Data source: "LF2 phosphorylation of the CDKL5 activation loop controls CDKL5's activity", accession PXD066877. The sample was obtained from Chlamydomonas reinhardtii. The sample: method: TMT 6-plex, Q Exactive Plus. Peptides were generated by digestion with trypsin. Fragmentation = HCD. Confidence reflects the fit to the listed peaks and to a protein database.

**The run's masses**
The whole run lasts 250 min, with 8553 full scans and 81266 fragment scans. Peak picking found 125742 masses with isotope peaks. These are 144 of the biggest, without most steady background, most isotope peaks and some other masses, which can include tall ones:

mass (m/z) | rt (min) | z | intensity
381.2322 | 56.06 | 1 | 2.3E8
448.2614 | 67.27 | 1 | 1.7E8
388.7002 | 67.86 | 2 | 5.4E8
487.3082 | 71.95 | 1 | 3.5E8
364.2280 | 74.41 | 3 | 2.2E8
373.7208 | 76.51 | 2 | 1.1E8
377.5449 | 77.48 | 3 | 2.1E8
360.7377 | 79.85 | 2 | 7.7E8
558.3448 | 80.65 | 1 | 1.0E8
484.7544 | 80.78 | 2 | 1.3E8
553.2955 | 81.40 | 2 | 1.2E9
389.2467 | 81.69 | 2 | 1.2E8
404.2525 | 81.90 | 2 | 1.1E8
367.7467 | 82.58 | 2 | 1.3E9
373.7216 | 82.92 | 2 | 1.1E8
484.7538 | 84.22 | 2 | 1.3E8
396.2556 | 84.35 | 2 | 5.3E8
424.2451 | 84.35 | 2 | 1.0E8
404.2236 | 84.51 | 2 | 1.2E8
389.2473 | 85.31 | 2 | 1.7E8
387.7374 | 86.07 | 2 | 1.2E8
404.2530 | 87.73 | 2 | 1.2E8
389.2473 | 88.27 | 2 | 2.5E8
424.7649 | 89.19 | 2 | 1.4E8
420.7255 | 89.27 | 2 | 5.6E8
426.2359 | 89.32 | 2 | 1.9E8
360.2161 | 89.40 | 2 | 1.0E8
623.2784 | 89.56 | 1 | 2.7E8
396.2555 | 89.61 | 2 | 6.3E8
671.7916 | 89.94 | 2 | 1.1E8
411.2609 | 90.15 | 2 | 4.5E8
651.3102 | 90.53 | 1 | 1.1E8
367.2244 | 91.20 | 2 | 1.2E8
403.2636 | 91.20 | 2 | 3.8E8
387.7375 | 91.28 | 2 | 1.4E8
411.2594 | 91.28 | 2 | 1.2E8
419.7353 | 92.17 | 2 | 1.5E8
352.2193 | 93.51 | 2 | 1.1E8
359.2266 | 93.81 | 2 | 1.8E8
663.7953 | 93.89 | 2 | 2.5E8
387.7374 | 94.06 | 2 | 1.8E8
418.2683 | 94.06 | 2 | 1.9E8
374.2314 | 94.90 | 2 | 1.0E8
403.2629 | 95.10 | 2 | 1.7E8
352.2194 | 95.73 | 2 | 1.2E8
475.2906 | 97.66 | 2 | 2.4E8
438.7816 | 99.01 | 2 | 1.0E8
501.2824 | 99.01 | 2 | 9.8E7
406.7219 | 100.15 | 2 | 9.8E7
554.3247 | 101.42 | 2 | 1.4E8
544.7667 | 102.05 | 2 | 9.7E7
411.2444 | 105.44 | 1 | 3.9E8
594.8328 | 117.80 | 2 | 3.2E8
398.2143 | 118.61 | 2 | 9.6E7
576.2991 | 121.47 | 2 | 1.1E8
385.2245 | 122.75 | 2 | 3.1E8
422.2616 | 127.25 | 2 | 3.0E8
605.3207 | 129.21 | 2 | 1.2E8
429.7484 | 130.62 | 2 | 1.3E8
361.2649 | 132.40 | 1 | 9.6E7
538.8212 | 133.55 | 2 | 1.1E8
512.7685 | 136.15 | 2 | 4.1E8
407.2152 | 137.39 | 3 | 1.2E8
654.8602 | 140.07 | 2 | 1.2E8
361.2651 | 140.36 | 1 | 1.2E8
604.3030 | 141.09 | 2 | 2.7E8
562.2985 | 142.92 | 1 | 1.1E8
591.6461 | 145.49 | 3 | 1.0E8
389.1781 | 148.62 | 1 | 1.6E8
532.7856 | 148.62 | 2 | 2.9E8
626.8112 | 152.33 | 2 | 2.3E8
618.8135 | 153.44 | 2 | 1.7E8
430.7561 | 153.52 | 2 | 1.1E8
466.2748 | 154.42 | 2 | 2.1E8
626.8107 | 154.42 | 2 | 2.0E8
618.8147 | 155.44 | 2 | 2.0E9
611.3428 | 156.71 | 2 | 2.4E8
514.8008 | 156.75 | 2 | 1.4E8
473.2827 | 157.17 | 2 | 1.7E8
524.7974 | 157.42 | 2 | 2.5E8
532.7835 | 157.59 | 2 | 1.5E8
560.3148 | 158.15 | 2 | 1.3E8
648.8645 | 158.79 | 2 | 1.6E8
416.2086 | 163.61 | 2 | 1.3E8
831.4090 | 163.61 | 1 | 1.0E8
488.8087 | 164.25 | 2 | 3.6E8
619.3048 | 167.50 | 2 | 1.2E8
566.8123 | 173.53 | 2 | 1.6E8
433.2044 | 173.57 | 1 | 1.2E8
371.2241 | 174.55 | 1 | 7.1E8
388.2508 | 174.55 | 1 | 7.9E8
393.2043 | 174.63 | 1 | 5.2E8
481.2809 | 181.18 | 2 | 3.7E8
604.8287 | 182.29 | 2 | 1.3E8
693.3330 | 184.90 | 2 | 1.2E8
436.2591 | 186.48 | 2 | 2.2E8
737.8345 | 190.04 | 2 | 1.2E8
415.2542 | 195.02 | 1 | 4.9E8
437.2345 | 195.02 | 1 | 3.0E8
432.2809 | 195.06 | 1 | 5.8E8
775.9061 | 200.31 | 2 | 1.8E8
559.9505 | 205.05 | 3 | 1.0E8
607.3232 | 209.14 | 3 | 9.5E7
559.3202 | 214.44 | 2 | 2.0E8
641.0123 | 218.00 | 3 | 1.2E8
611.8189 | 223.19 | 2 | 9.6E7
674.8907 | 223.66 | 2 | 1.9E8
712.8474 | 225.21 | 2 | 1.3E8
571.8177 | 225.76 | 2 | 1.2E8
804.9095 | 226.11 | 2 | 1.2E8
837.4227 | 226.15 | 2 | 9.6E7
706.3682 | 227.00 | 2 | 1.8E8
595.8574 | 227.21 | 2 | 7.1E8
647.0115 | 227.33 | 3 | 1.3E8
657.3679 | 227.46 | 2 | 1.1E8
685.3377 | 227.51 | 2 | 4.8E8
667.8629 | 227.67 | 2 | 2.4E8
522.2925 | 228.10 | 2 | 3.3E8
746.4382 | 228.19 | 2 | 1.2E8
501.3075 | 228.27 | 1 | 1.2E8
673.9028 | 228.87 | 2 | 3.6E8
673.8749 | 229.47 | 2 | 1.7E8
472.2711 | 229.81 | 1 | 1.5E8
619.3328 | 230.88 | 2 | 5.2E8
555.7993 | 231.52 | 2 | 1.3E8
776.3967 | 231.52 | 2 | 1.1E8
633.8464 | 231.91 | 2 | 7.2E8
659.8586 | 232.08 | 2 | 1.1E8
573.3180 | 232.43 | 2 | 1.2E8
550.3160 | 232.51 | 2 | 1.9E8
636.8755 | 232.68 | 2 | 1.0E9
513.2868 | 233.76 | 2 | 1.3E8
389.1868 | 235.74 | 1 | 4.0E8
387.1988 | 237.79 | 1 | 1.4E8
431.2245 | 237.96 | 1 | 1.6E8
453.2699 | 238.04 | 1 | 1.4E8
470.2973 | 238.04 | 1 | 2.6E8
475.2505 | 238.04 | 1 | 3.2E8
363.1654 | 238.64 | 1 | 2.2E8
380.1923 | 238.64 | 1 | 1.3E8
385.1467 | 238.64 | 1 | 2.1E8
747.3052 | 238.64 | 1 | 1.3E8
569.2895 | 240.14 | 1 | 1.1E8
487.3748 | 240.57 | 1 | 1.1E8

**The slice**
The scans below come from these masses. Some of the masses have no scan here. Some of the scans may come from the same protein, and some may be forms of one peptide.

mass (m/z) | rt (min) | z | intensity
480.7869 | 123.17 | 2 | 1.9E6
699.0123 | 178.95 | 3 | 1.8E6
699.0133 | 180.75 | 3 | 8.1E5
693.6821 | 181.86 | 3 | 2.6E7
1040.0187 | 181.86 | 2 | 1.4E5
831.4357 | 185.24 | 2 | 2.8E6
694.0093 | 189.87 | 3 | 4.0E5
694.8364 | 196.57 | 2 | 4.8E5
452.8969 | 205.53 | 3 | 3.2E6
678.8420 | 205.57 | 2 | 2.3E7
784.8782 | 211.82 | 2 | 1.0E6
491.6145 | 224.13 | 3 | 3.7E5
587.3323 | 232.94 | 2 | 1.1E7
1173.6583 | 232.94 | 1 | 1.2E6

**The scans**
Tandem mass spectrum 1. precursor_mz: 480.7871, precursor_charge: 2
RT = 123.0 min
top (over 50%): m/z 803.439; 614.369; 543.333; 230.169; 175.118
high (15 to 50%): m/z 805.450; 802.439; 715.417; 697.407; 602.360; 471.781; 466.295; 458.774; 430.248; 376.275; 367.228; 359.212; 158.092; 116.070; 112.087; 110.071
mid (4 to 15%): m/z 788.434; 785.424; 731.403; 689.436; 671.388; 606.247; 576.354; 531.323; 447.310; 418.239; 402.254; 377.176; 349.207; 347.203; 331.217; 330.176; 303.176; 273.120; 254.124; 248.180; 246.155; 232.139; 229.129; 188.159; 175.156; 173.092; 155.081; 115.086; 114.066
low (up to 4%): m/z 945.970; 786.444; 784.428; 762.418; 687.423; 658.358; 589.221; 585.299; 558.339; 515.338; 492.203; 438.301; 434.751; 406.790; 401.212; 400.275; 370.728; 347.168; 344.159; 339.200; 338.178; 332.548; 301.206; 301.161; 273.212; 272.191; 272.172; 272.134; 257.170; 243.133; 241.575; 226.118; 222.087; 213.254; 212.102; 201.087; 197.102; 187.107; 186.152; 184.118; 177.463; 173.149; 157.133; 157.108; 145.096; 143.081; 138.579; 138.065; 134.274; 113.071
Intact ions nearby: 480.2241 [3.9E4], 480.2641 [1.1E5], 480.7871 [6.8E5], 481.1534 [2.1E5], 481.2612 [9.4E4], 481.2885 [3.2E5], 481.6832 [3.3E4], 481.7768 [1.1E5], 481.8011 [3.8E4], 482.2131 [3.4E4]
Peak identities:
m/z 175.118: y1 +R
m/z 246.155: y2 +A
m/z 347.203: y3 +T
m/z 418.239: y4 +A
m/z 531.323: y5 +I
m/z 602.360: y6 +A
m/z 359.212: b1 +[+229.1629]-E
m/z 430.248: b2 +A
m/z 543.333: b3 +I
m/z 614.369: b4 +A
m/z 715.417: b5 +T
m/z 157.108: y1-H2O
m/z 158.092: y1-NH3
m/z 229.129: y2-NH3
m/z 330.176: y3-NH3
m/z 401.212: y4-NH3
m/z 697.407: b5-H2O
m/z 331.217: a1
m/z 402.254: a2
m/z 515.338: a3
m/z 687.423: a5
m/z 471.781: precursor-H2O 2+
m/z 145.096: AT-CO internal
m/z 155.081: AT-H2O internal
m/z 173.092: AT internal
m/z 112.087: imm R-NH3
m/z 230.169: intact tag
Best candidate: [+229.1629]-EAIATAR
Confidence: 0.95
Next best: [+229.1629]-EALATAR (confidence 0.05)
Mass alone cannot separate the I and L versions.
Source protein: Uncharacterized protein (CHLRE_01g026600v5, A8HQ77)

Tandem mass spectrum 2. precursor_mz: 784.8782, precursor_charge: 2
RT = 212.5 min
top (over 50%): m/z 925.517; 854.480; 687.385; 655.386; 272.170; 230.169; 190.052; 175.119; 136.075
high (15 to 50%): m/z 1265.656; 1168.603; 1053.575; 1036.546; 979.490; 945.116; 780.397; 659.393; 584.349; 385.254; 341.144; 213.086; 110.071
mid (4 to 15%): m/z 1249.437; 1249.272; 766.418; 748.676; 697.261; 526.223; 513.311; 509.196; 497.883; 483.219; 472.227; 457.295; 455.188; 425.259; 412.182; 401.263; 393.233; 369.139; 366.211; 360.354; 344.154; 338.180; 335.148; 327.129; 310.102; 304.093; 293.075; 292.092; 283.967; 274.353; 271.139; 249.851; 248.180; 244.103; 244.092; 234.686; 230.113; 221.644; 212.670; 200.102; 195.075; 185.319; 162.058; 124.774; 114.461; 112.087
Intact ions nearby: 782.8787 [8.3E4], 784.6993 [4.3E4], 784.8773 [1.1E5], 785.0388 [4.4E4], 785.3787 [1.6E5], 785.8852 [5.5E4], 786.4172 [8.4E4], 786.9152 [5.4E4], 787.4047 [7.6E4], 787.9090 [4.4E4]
Peak identities:
m/z 175.119: y1 +R
m/z 272.170: y2 +P
m/z 385.254: y3 +L
m/z 513.311: y4 +Q
m/z 584.349: y5 +A
m/z 655.386: y6 +A
m/z 854.480: y8 +AQ
m/z 925.517: y9 +A
m/z 1053.575: y10 +Q
m/z 1168.603: y11 +D
m/z 1265.656: y12 +P
m/z 190.052: b1 +[+42.0106]-M[+15.9949]
m/z 304.093: b2 +N
m/z 766.418: y7-NH3
m/z 1036.546: y10-NH3
m/z 697.261: b6-H2O
m/z 162.058: a1
m/z 200.102: QA internal
m/z 213.086: PD internal
m/z 244.092: DQ internal
m/z 271.139: QAA internal
m/z 327.129: NPD internal
m/z 341.144: PDQ internal
m/z 412.182: PDQA internal
m/z 455.188: NPDQ internal
m/z 483.219: PDQAA internal
m/z 112.087: imm R-NH3
Best candidate: [+42.0106]-M[+15.9949]NPDQAAQAAQLPR
Confidence: 0.99
Next best: none in contention
Source protein: Uncharacterized protein (CHLRE_01g026600v5, A8HQ77)

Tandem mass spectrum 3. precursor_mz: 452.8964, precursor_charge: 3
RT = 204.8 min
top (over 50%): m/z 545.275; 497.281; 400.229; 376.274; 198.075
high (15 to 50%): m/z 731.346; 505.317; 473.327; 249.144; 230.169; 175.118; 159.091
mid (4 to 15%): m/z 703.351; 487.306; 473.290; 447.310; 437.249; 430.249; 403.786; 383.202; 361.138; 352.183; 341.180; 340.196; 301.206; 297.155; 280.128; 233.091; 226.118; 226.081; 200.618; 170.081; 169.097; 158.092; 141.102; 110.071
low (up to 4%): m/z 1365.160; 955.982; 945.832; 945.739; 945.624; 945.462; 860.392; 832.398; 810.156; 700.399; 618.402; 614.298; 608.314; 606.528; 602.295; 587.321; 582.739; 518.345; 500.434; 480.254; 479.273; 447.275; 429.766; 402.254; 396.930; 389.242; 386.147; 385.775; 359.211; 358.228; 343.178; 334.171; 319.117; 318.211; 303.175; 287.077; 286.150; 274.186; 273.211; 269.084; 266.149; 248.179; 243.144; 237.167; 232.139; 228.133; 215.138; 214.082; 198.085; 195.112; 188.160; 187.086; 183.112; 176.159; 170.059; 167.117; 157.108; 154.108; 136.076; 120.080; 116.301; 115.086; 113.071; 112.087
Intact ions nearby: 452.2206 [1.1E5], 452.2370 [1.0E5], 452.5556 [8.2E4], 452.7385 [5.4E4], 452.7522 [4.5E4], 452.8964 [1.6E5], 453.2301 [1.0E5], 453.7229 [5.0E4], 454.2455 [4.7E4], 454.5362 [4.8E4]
Peak identities:
m/z 175.118: y1 +R
m/z 232.139: y2 +G
m/z 303.175: y3 +A
m/z 400.229: y4 +P
m/z 200.618: y4 2+
m/z 497.281: y5 +P
m/z 249.144: y5 2+
m/z 301.206: b1 +[+229.1629]-A
m/z 430.249: b2 +E
m/z 545.275: b3 +D
m/z 731.346: b4 +W
m/z 860.392: b5 +E
m/z 157.108: y1-H2O
m/z 158.092: y1-NH3
m/z 286.150: y3-NH3
m/z 383.202: y4-NH3
m/z 480.254: y5-NH3
m/z 608.314: y6-H2O
m/z 273.211: a1
m/z 402.254: a2
m/z 832.398: a5
m/z 141.102: PA-CO internal
m/z 167.117: PP-CO internal
m/z 169.097: PA internal
m/z 195.112: PP internal
m/z 226.118: PAG internal
m/z 266.149: PPA internal
m/z 112.087: imm R-NH3
m/z 159.091: imm W
m/z 230.169: intact tag
Best candidate: [+229.1629]-AEDWEPPAGR
Confidence: 0.99
Next best: none in contention
Source protein: Flagellar radial spoke protein 4 (RSP4, Q01656)

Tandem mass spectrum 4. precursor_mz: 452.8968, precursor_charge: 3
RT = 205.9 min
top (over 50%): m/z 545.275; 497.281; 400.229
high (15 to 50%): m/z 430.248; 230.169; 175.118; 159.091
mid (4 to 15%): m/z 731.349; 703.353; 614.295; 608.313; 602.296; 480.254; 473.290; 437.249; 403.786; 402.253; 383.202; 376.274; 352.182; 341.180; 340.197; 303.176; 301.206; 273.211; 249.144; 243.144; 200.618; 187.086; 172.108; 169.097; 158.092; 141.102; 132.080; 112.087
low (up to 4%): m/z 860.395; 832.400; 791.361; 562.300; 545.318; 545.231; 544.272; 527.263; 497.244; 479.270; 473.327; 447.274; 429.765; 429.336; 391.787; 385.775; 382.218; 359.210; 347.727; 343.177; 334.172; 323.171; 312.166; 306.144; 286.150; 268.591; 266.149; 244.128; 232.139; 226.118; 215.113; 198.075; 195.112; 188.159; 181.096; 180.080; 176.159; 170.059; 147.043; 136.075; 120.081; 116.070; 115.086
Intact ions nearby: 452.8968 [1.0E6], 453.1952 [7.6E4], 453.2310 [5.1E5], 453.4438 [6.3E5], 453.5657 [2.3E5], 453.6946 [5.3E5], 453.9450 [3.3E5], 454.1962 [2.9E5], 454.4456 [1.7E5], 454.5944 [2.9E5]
The same precursor as scan 3. Shared peaks include that scan's b5, y1, y2, y3, y4, y4 2+, y5 and y5 2+.
Peak identities:
m/z 175.118: y1 +R
m/z 232.139: y2 +G
m/z 303.176: y3 +A
m/z 400.229: y4 +P
m/z 200.618: y4 2+
m/z 497.281: y5 +P
m/z 249.144: y5 2+
m/z 301.206: b1 +[+229.1629]-A
m/z 430.248: b2 +E
m/z 545.275: b3 +D
m/z 731.349: b4 +W
m/z 860.395: b5 +E
m/z 158.092: y1-NH3
m/z 215.113: y2-NH3
m/z 286.150: y3-NH3
m/z 382.218: y4-H2O
m/z 383.202: y4-NH3
m/z 480.254: y5-NH3
m/z 608.313: y6-H2O
m/z 527.263: b3-H2O
m/z 273.211: a1
m/z 402.253: a2
m/z 832.400: a5
m/z 141.102: PA-CO internal
m/z 169.097: PA internal
m/z 195.112: PP internal
m/z 226.118: PAG internal
m/z 266.149: PPA internal
m/z 323.171: PPAG internal
m/z 112.087: imm R-NH3
m/z 159.091: imm W
m/z 230.169: intact tag
Best candidate: [+229.1629]-AEDWEPPAGR
Confidence: 0.99
Next best: none in contention
Source protein: Flagellar radial spoke protein 4 (RSP4, Q01656)

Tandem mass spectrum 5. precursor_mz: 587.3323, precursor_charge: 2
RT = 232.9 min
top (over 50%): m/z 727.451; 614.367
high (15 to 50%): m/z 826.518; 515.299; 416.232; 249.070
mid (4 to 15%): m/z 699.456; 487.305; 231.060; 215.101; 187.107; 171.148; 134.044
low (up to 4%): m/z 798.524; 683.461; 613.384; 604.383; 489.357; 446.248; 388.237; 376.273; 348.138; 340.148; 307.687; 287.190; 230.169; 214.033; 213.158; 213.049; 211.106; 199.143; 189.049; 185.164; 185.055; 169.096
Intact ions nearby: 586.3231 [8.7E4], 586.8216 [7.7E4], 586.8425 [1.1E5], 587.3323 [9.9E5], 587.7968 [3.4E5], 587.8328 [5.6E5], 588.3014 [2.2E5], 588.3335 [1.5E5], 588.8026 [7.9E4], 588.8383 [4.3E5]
Peak identities:
m/z 134.044: y1 +D
m/z 249.070: y2 +D
m/z 348.138: y3 +V
m/z 287.190: b1 +[+229.1629]-G
m/z 416.232: b2 +E
m/z 515.299: b3 +V
m/z 614.367: b4 +V
m/z 727.451: b5 +L
m/z 826.518: b6 +V
m/z 231.060: y2-H2O
m/z 388.237: a2
m/z 487.305: a3
m/z 699.456: a5
m/z 798.524: a6
m/z 171.148: VV-CO internal
m/z 185.164: VL-CO internal
m/z 187.107: VD-CO internal
m/z 199.143: VV internal
m/z 213.158: VL internal
m/z 215.101: VD internal
m/z 230.169: intact tag
Best candidate: [+229.1629]-GEVVLVVDD
Confidence: 0.99
Next best: none in contention
Source protein: Uncharacterized protein (CHLRE_09g393954v5, A8J098)

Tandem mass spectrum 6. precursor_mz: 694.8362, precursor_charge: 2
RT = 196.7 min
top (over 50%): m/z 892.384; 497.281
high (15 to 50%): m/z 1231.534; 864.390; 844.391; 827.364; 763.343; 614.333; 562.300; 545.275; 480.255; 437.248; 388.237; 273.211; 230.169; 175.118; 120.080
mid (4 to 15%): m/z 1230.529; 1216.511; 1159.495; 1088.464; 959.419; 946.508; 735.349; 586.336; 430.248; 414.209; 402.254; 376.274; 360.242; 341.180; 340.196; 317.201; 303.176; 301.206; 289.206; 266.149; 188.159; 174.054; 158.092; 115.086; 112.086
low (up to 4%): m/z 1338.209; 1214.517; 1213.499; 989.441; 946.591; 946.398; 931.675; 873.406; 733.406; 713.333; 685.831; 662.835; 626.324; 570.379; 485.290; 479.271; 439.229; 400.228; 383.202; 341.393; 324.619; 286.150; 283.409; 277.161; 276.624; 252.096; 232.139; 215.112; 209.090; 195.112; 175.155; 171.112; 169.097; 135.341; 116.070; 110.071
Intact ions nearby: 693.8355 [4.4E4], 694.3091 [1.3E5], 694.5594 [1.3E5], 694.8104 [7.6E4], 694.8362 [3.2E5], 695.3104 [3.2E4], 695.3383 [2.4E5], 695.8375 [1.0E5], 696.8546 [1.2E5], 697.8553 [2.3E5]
Relative to scan 4, the neutral mass is about 31.99 Da heavier. Recurring here: scan 4's b1, b2, b3, y1, y2, y3, y4 and y5. Shifted by that mass: that scan's b4 to 763.343, b5 to 892.384.
Peak identities:
m/z 175.118: y1 +R
m/z 232.139: y2 +G
m/z 303.176: y3 +A
m/z 400.228: y4 +P
m/z 497.281: y5 +P
m/z 626.324: y6 +E
m/z 844.391: y7 +W[+31.9898]
m/z 959.419: y8 +D
m/z 1088.464: y9 +E
m/z 301.206: b1 +[+229.1629]-A
m/z 430.248: b2 +E
m/z 545.275: b3 +D
m/z 763.343: b4 +W[+31.9898]
m/z 892.384: b5 +E
m/z 989.441: b6 +P
m/z 158.092: y1-NH3
m/z 215.112: y2-NH3
m/z 286.150: y3-NH3
m/z 383.202: y4-NH3
m/z 480.255: y5-NH3
m/z 827.364: y7-NH3
m/z 273.211: a1
m/z 402.254: a2
m/z 735.349: a4
m/z 864.390: a5
m/z 685.831: precursor-H2O 2+
m/z 169.097: PA internal
m/z 195.112: PP internal
m/z 266.149: PPA internal
m/z 112.086: imm R-NH3
m/z 230.169: intact tag
Best candidate: [+229.1629]-AEDW[+31.9898]EPPAGR
Confidence: 0.90
Next best: none in contention
Source protein: Flagellar radial spoke protein 4 (RSP4, Q01656)

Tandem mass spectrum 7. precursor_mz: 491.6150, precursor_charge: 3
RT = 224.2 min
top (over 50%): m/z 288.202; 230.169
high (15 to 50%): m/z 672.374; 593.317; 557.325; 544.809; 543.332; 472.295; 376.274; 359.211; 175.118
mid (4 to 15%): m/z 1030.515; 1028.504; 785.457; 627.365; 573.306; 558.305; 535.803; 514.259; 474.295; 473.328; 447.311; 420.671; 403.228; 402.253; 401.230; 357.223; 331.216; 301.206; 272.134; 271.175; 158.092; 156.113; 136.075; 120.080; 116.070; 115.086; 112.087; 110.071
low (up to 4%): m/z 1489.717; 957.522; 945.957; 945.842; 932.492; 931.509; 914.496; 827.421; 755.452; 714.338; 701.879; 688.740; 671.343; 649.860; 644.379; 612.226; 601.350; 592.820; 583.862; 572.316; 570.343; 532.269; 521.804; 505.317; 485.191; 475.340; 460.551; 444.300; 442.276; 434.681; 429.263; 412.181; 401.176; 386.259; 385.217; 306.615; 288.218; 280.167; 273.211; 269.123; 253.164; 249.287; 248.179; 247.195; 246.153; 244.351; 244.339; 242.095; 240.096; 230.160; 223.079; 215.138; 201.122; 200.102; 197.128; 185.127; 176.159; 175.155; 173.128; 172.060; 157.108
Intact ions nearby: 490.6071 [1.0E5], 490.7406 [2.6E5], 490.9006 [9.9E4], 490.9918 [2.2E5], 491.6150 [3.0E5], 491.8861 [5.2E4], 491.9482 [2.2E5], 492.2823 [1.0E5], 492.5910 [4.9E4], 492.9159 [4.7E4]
Peak identities:
m/z 175.118: y1 +R
m/z 288.202: y2 +I
m/z 403.228: y3 +D
m/z 280.167: y4 2+ +R
m/z 401.230: y6 2+ +IE
m/z 359.211: b1 +[+229.1629]-E
m/z 472.295: b2 +L
m/z 543.332: b3 +A
m/z 672.374: b4 +E
m/z 785.457: b5 +I
m/z 914.496: b6 +E
m/z 535.803: b7 2+ +R
m/z 593.317: b8 2+ +D
m/z 649.860: b9 2+ +I
m/z 157.108: y1-H2O
m/z 158.092: y1-NH3
m/z 271.175: y2-NH3
m/z 385.217: y3-H2O
m/z 671.343: y5-NH3
m/z 331.216: a1
m/z 444.300: a2
m/z 644.379: a4
m/z 185.127: LA internal
m/z 272.134: RD internal
m/z 401.176: ERD internal
m/z 514.259: IERD internal
m/z 112.087: imm R-NH3
m/z 230.169: intact tag
Best candidate: [+229.1629]-ELAEIERDIR
Confidence: 0.98
Next best: none in contention
Source protein: Uncharacterized protein (CHLRE_09g393954v5, A8J098)

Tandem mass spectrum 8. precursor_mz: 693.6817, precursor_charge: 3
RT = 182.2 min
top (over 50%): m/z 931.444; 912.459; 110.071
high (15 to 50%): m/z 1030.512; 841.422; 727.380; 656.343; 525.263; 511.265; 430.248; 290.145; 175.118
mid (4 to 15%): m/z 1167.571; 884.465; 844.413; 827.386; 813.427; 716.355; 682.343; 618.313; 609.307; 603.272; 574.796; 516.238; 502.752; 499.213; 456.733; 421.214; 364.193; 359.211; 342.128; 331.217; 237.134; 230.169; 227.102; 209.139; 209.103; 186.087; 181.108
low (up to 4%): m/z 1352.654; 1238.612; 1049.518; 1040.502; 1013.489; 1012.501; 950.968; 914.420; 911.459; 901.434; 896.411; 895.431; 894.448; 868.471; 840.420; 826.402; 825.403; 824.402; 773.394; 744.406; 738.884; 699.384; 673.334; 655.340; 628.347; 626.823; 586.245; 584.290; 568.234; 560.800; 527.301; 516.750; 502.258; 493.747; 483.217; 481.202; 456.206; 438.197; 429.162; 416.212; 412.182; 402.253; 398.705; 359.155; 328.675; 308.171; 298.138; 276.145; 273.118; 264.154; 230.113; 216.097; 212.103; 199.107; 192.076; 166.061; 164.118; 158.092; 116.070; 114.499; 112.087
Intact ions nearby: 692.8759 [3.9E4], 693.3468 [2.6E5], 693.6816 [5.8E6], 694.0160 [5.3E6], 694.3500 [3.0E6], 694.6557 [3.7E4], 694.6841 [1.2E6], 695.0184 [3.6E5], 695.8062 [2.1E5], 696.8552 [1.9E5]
Peak identities:
m/z 175.118: y1 +R
m/z 290.145: y2 +D
m/z 516.238: y4 +PE
m/z 603.272: y5 +S
m/z 716.355: y6 +L
m/z 844.413: y7 +Q
m/z 931.444: y8 +S
m/z 1030.512: y9 +V
m/z 1167.571: y10 +H
m/z 584.290: y10 2+
m/z 1238.612: y11 +A
m/z 1352.654: y12 +N
m/z 359.211: b1 +[+229.1629]-E
m/z 430.248: b2 +A
m/z 527.301: b3 +P
m/z 656.343: b4 +E
m/z 727.380: b5 +A
m/z 841.422: b6 +N
m/z 912.459: b7 +A
m/z 1049.518: b8 +H
m/z 525.263: b8 2+
m/z 574.796: b9 2+ +V
m/z 618.313: b10 2+ +S
m/z 682.343: b11 2+ +Q
m/z 738.884: b12 2+ +L
m/z 158.092: y1-NH3
m/z 273.118: y2-NH3
m/z 499.213: y4-NH3
m/z 586.245: y5-NH3
m/z 826.402: y7-H2O
m/z 827.386: y7-NH3
m/z 914.420: y8-NH3
m/z 1012.501: y9-H2O
m/z 1013.489: y9-NH3
m/z 824.402: b6-NH3
m/z 894.448: b7-H2O
m/z 895.431: b7-NH3
m/z 516.750: b8-NH3 2+
m/z 609.307: b10-H2O 2+
m/z 673.334: b11-H2O 2+
m/z 773.394: b13-H2O 2+
m/z 331.217: a1
m/z 402.253: a2
m/z 628.347: a4
m/z 699.384: a5
m/z 813.427: a6
m/z 884.465: a7
m/z 181.108: AH-CO internal
m/z 186.087: AN internal
m/z 199.107: PE-CO internal
m/z 209.103: AH internal
m/z 209.139: HV-CO internal
m/z 216.097: SQ internal
m/z 227.102: PE internal
m/z 237.134: HV internal
m/z 298.138: APE internal
m/z 308.171: AHV internal
m/z 342.128: PED internal
m/z 412.182: PEAN internal
m/z 416.212: SQLS internal
m/z 429.162: SPED internal
m/z 483.217: PEANA internal
m/z 110.071: imm H
m/z 112.087: imm R-NH3
m/z 230.169: intact tag
m/z 825.403: b6-NH3 13C
Best candidate: [+229.1629]-EAPEANAHVSQLSPEDR
Confidence: 0.99
Next best: none in contention
Source protein: Uncharacterized protein (CHLRE_09g393954v5, A8J098)

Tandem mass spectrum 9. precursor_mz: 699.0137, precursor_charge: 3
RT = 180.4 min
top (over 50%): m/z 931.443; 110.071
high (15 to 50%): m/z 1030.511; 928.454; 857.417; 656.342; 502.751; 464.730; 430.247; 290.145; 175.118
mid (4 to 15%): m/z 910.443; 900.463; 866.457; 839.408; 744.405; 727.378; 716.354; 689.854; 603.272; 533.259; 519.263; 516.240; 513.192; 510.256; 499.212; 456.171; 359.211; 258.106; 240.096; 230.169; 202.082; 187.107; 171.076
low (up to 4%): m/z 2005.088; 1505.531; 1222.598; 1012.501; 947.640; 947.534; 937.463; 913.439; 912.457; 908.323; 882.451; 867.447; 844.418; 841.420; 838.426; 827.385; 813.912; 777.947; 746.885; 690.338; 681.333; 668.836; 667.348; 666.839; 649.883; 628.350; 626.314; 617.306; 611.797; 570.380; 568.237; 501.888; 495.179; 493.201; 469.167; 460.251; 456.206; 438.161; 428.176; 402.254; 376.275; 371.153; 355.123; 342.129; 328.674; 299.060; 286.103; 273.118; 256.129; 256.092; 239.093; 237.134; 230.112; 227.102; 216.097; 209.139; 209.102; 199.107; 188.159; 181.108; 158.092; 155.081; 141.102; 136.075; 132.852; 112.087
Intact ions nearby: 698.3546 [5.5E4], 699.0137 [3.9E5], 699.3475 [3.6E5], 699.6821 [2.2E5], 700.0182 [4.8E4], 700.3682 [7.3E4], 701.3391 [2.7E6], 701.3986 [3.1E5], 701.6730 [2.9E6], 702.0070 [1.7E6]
Peak identities: nothing assigned
Best candidate: no reliable match

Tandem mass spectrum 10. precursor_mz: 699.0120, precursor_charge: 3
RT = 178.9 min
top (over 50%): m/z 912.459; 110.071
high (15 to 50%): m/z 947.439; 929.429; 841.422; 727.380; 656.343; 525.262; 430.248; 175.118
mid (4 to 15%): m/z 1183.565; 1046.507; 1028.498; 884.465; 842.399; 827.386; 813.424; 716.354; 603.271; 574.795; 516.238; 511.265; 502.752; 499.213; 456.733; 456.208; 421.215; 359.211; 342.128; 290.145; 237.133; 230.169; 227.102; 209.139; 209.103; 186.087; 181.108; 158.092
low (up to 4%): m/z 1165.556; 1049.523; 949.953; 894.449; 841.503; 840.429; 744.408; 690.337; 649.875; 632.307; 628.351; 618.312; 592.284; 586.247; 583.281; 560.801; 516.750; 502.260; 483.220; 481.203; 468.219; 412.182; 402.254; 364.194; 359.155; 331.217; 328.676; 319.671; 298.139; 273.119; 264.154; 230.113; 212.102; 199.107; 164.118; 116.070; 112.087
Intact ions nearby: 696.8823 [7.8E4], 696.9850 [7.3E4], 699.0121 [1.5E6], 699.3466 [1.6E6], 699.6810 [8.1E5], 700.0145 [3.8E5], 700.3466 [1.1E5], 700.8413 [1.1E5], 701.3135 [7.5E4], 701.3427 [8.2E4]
Peak identities: nothing assigned
Best candidate: unassigned

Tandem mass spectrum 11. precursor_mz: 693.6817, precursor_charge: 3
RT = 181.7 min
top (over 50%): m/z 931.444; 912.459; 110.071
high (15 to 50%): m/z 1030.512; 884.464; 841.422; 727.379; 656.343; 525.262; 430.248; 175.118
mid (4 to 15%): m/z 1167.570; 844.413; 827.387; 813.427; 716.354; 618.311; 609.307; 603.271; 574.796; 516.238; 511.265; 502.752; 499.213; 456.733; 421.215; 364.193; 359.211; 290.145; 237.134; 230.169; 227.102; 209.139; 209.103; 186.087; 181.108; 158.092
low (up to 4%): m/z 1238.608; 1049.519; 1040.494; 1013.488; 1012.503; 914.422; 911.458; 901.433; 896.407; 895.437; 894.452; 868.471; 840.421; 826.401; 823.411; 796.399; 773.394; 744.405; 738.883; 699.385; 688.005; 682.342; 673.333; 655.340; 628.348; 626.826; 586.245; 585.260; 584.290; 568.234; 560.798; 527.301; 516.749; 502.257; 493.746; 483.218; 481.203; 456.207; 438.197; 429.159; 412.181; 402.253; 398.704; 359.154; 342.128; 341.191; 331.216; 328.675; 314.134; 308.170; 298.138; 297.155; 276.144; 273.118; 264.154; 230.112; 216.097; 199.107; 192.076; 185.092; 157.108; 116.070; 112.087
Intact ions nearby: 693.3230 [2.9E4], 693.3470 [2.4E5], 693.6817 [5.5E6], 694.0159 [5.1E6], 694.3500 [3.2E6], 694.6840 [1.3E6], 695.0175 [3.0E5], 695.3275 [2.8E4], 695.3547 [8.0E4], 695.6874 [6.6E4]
Same precursor as scan 8. Recurring here: that scan's y5, y6, y7, y8, y9, y10, y10 2+ and y11.
Peak identities:
m/z 175.118: y1 +R
m/z 290.145: y2 +D
m/z 516.238: y4 +PE
m/z 603.271: y5 +S
m/z 716.354: y6 +L
m/z 844.413: y7 +Q
m/z 931.444: y8 +S
m/z 1030.512: y9 +V
m/z 1167.570: y10 +H
m/z 584.290: y10 2+
m/z 1238.608: y11 +A
m/z 359.211: b1 +[+229.1629]-E
m/z 430.248: b2 +A
m/z 527.301: b3 +P
m/z 656.343: b4 +E
m/z 727.379: b5 +A
m/z 841.422: b6 +N
m/z 912.459: b7 +A
m/z 1049.519: b8 +H
m/z 525.262: b8 2+
m/z 574.796: b9 2+ +V
m/z 618.311: b10 2+ +S
m/z 682.342: b11 2+ +Q
m/z 738.883: b12 2+ +L
m/z 157.108: y1-H2O
m/z 158.092: y1-NH3
m/z 273.118: y2-NH3
m/z 499.213: y4-NH3
m/z 585.260: y5-H2O
m/z 586.245: y5-NH3
m/z 826.401: y7-H2O
m/z 827.387: y7-NH3
m/z 914.422: y8-NH3
m/z 1012.503: y9-H2O
m/z 1013.488: y9-NH3
m/z 823.411: b6-H2O
m/z 894.452: b7-H2O
m/z 516.749: b8-NH3 2+
m/z 609.307: b10-H2O 2+
m/z 673.333: b11-H2O 2+
m/z 773.394: b13-H2O 2+
m/z 331.216: a1
m/z 402.253: a2
m/z 628.348: a4
m/z 699.385: a5
m/z 813.427: a6
m/z 884.464: a7
m/z 688.005: precursor-NH3 3+
m/z 181.108: AH-CO internal
m/z 185.092: SP internal
m/z 186.087: AN internal
m/z 199.107: PE-CO internal
m/z 209.103: AH internal
m/z 209.139: HV-CO internal
m/z 216.097: SQ internal
m/z 227.102: PE internal
m/z 237.134: HV internal
m/z 298.138: APE internal
m/z 308.170: AHV internal
m/z 314.134: SPE internal
m/z 342.128: PED internal
m/z 412.181: PEAN internal
m/z 429.159: SPED internal
m/z 483.218: PEANA internal
m/z 110.071: imm H
m/z 112.087: imm R-NH3
m/z 230.169: intact tag
Best candidate: [+229.1629]-EAPEANAHVSQLSPEDR
Confidence: 0.99
Next best: none in contention
Source protein: Uncharacterized protein (CHLRE_09g393954v5, A8J098)

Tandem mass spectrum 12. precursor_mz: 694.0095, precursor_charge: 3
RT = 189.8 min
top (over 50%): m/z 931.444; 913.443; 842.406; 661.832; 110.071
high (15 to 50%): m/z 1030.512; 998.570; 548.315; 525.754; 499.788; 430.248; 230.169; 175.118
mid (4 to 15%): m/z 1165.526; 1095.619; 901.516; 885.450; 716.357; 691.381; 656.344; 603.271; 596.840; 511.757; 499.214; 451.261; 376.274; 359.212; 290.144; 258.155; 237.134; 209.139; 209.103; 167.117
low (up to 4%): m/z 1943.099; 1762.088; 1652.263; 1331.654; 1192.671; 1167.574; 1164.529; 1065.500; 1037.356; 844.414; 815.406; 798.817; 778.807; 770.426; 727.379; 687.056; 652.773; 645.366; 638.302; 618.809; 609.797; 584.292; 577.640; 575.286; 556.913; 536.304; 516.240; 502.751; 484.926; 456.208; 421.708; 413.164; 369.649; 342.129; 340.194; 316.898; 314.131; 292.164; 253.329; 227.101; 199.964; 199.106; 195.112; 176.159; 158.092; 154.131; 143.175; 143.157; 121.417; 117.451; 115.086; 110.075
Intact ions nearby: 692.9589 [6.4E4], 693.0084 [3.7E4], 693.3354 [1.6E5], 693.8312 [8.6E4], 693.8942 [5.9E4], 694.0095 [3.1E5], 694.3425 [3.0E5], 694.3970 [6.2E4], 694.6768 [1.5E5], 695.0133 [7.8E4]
Against scan 8, the neutral mass is about 0.98 Da heavier. Recurring here: scan 8's y4, y5, y6, y7, y8, y9, y10 and y10 2+. Moved by the same mass, divided by the ion's charge: scan 8's b6 to 842.406, b7 to 913.443, b8 2+ to 525.754, b9 2+ to 575.286, b10 2+ to 618.809.
Peak identities:
m/z 175.118: y1 +R
m/z 290.144: y2 +D
m/z 516.240: y4 +PE
m/z 603.271: y5 +S
m/z 716.357: y6 +L
m/z 844.414: y7 +Q
m/z 931.444: y8 +S
m/z 1030.512: y9 +V
m/z 1167.574: y10 +H
m/z 584.292: y10 2+
m/z 359.212: b1 +[+229.1629]-E
m/z 430.248: b2 +A
m/z 656.344: b4 +PE
m/z 727.379: b5 +A
m/z 842.406: b6 +N[+0.9840]
m/z 913.443: b7 +A
m/z 525.754: b8 2+ +H
m/z 575.286: b9 2+ +V
m/z 618.809: b10 2+ +S
m/z 158.092: y1-NH3
m/z 499.214: y4-NH3
m/z 609.797: b10-H2O 2+
m/z 885.450: a7
m/z 199.106: PE-CO internal
m/z 209.103: AH internal
m/z 209.139: HV-CO internal
m/z 227.101: PE internal
m/z 237.134: HV internal
m/z 314.131: SPE internal
m/z 342.129: PED internal
m/z 413.164: PEAN[+0.9840] internal
m/z 110.071: imm H
m/z 230.169: intact tag
Best candidate: [+229.1629]-EAPEAN[+0.9840]AHVSQLSPEDR
Confidence: 0.99
Next best: none in contention
Source protein: Uncharacterized protein (CHLRE_09g393954v5, A8J098)

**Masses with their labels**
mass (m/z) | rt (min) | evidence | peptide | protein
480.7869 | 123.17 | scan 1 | [+229.1629]-EAIATAR | Uncharacterized protein (A8HQ77)
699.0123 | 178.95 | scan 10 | no label | -
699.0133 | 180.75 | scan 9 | no label | -
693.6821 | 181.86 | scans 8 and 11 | [+229.1629]-EAPEANAHVSQLSPEDR | Uncharacterized protein (A8J098)
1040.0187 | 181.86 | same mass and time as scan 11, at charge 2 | [+229.1629]-EAPEANAHVSQLSPEDR | Uncharacterized protein (A8J098)
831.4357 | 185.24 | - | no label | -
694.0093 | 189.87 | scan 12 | [+229.1629]-EAPEAN[+0.9840]AHVSQLSPEDR | Uncharacterized protein (A8J098)
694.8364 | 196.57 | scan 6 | [+229.1629]-AEDW[+31.9898]EPPAGR | RSP4
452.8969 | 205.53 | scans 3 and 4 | [+229.1629]-AEDWEPPAGR | RSP4
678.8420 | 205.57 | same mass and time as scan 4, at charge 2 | [+229.1629]-AEDWEPPAGR | RSP4
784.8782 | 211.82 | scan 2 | [+42.0106]-M[+15.9949]NPDQAAQAAQLPR | Uncharacterized protein (A8HQ77)
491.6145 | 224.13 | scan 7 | [+229.1629]-ELAEIERDIR | Uncharacterized protein (A8J098)
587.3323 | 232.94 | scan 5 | [+229.1629]-GEVVLVVDD | Uncharacterized protein (A8J098)
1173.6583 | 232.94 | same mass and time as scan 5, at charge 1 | [+229.1629]-GEVVLVVDD | Uncharacterized protein (A8J098)

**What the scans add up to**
- Scans 1 and 2: 2 peptides of Uncharacterized protein (CHLRE_01g026600v5, A8HQ77). These scans cover residues 1-14 and 143-149 of its 158 residues.
- Scans 5, 7, 8, 11 and 12: 3 peptides of Uncharacterized protein (CHLRE_09g393954v5, A8J098). These scans cover residues 162-178, 218-227 and 232-240 of its 240 residues.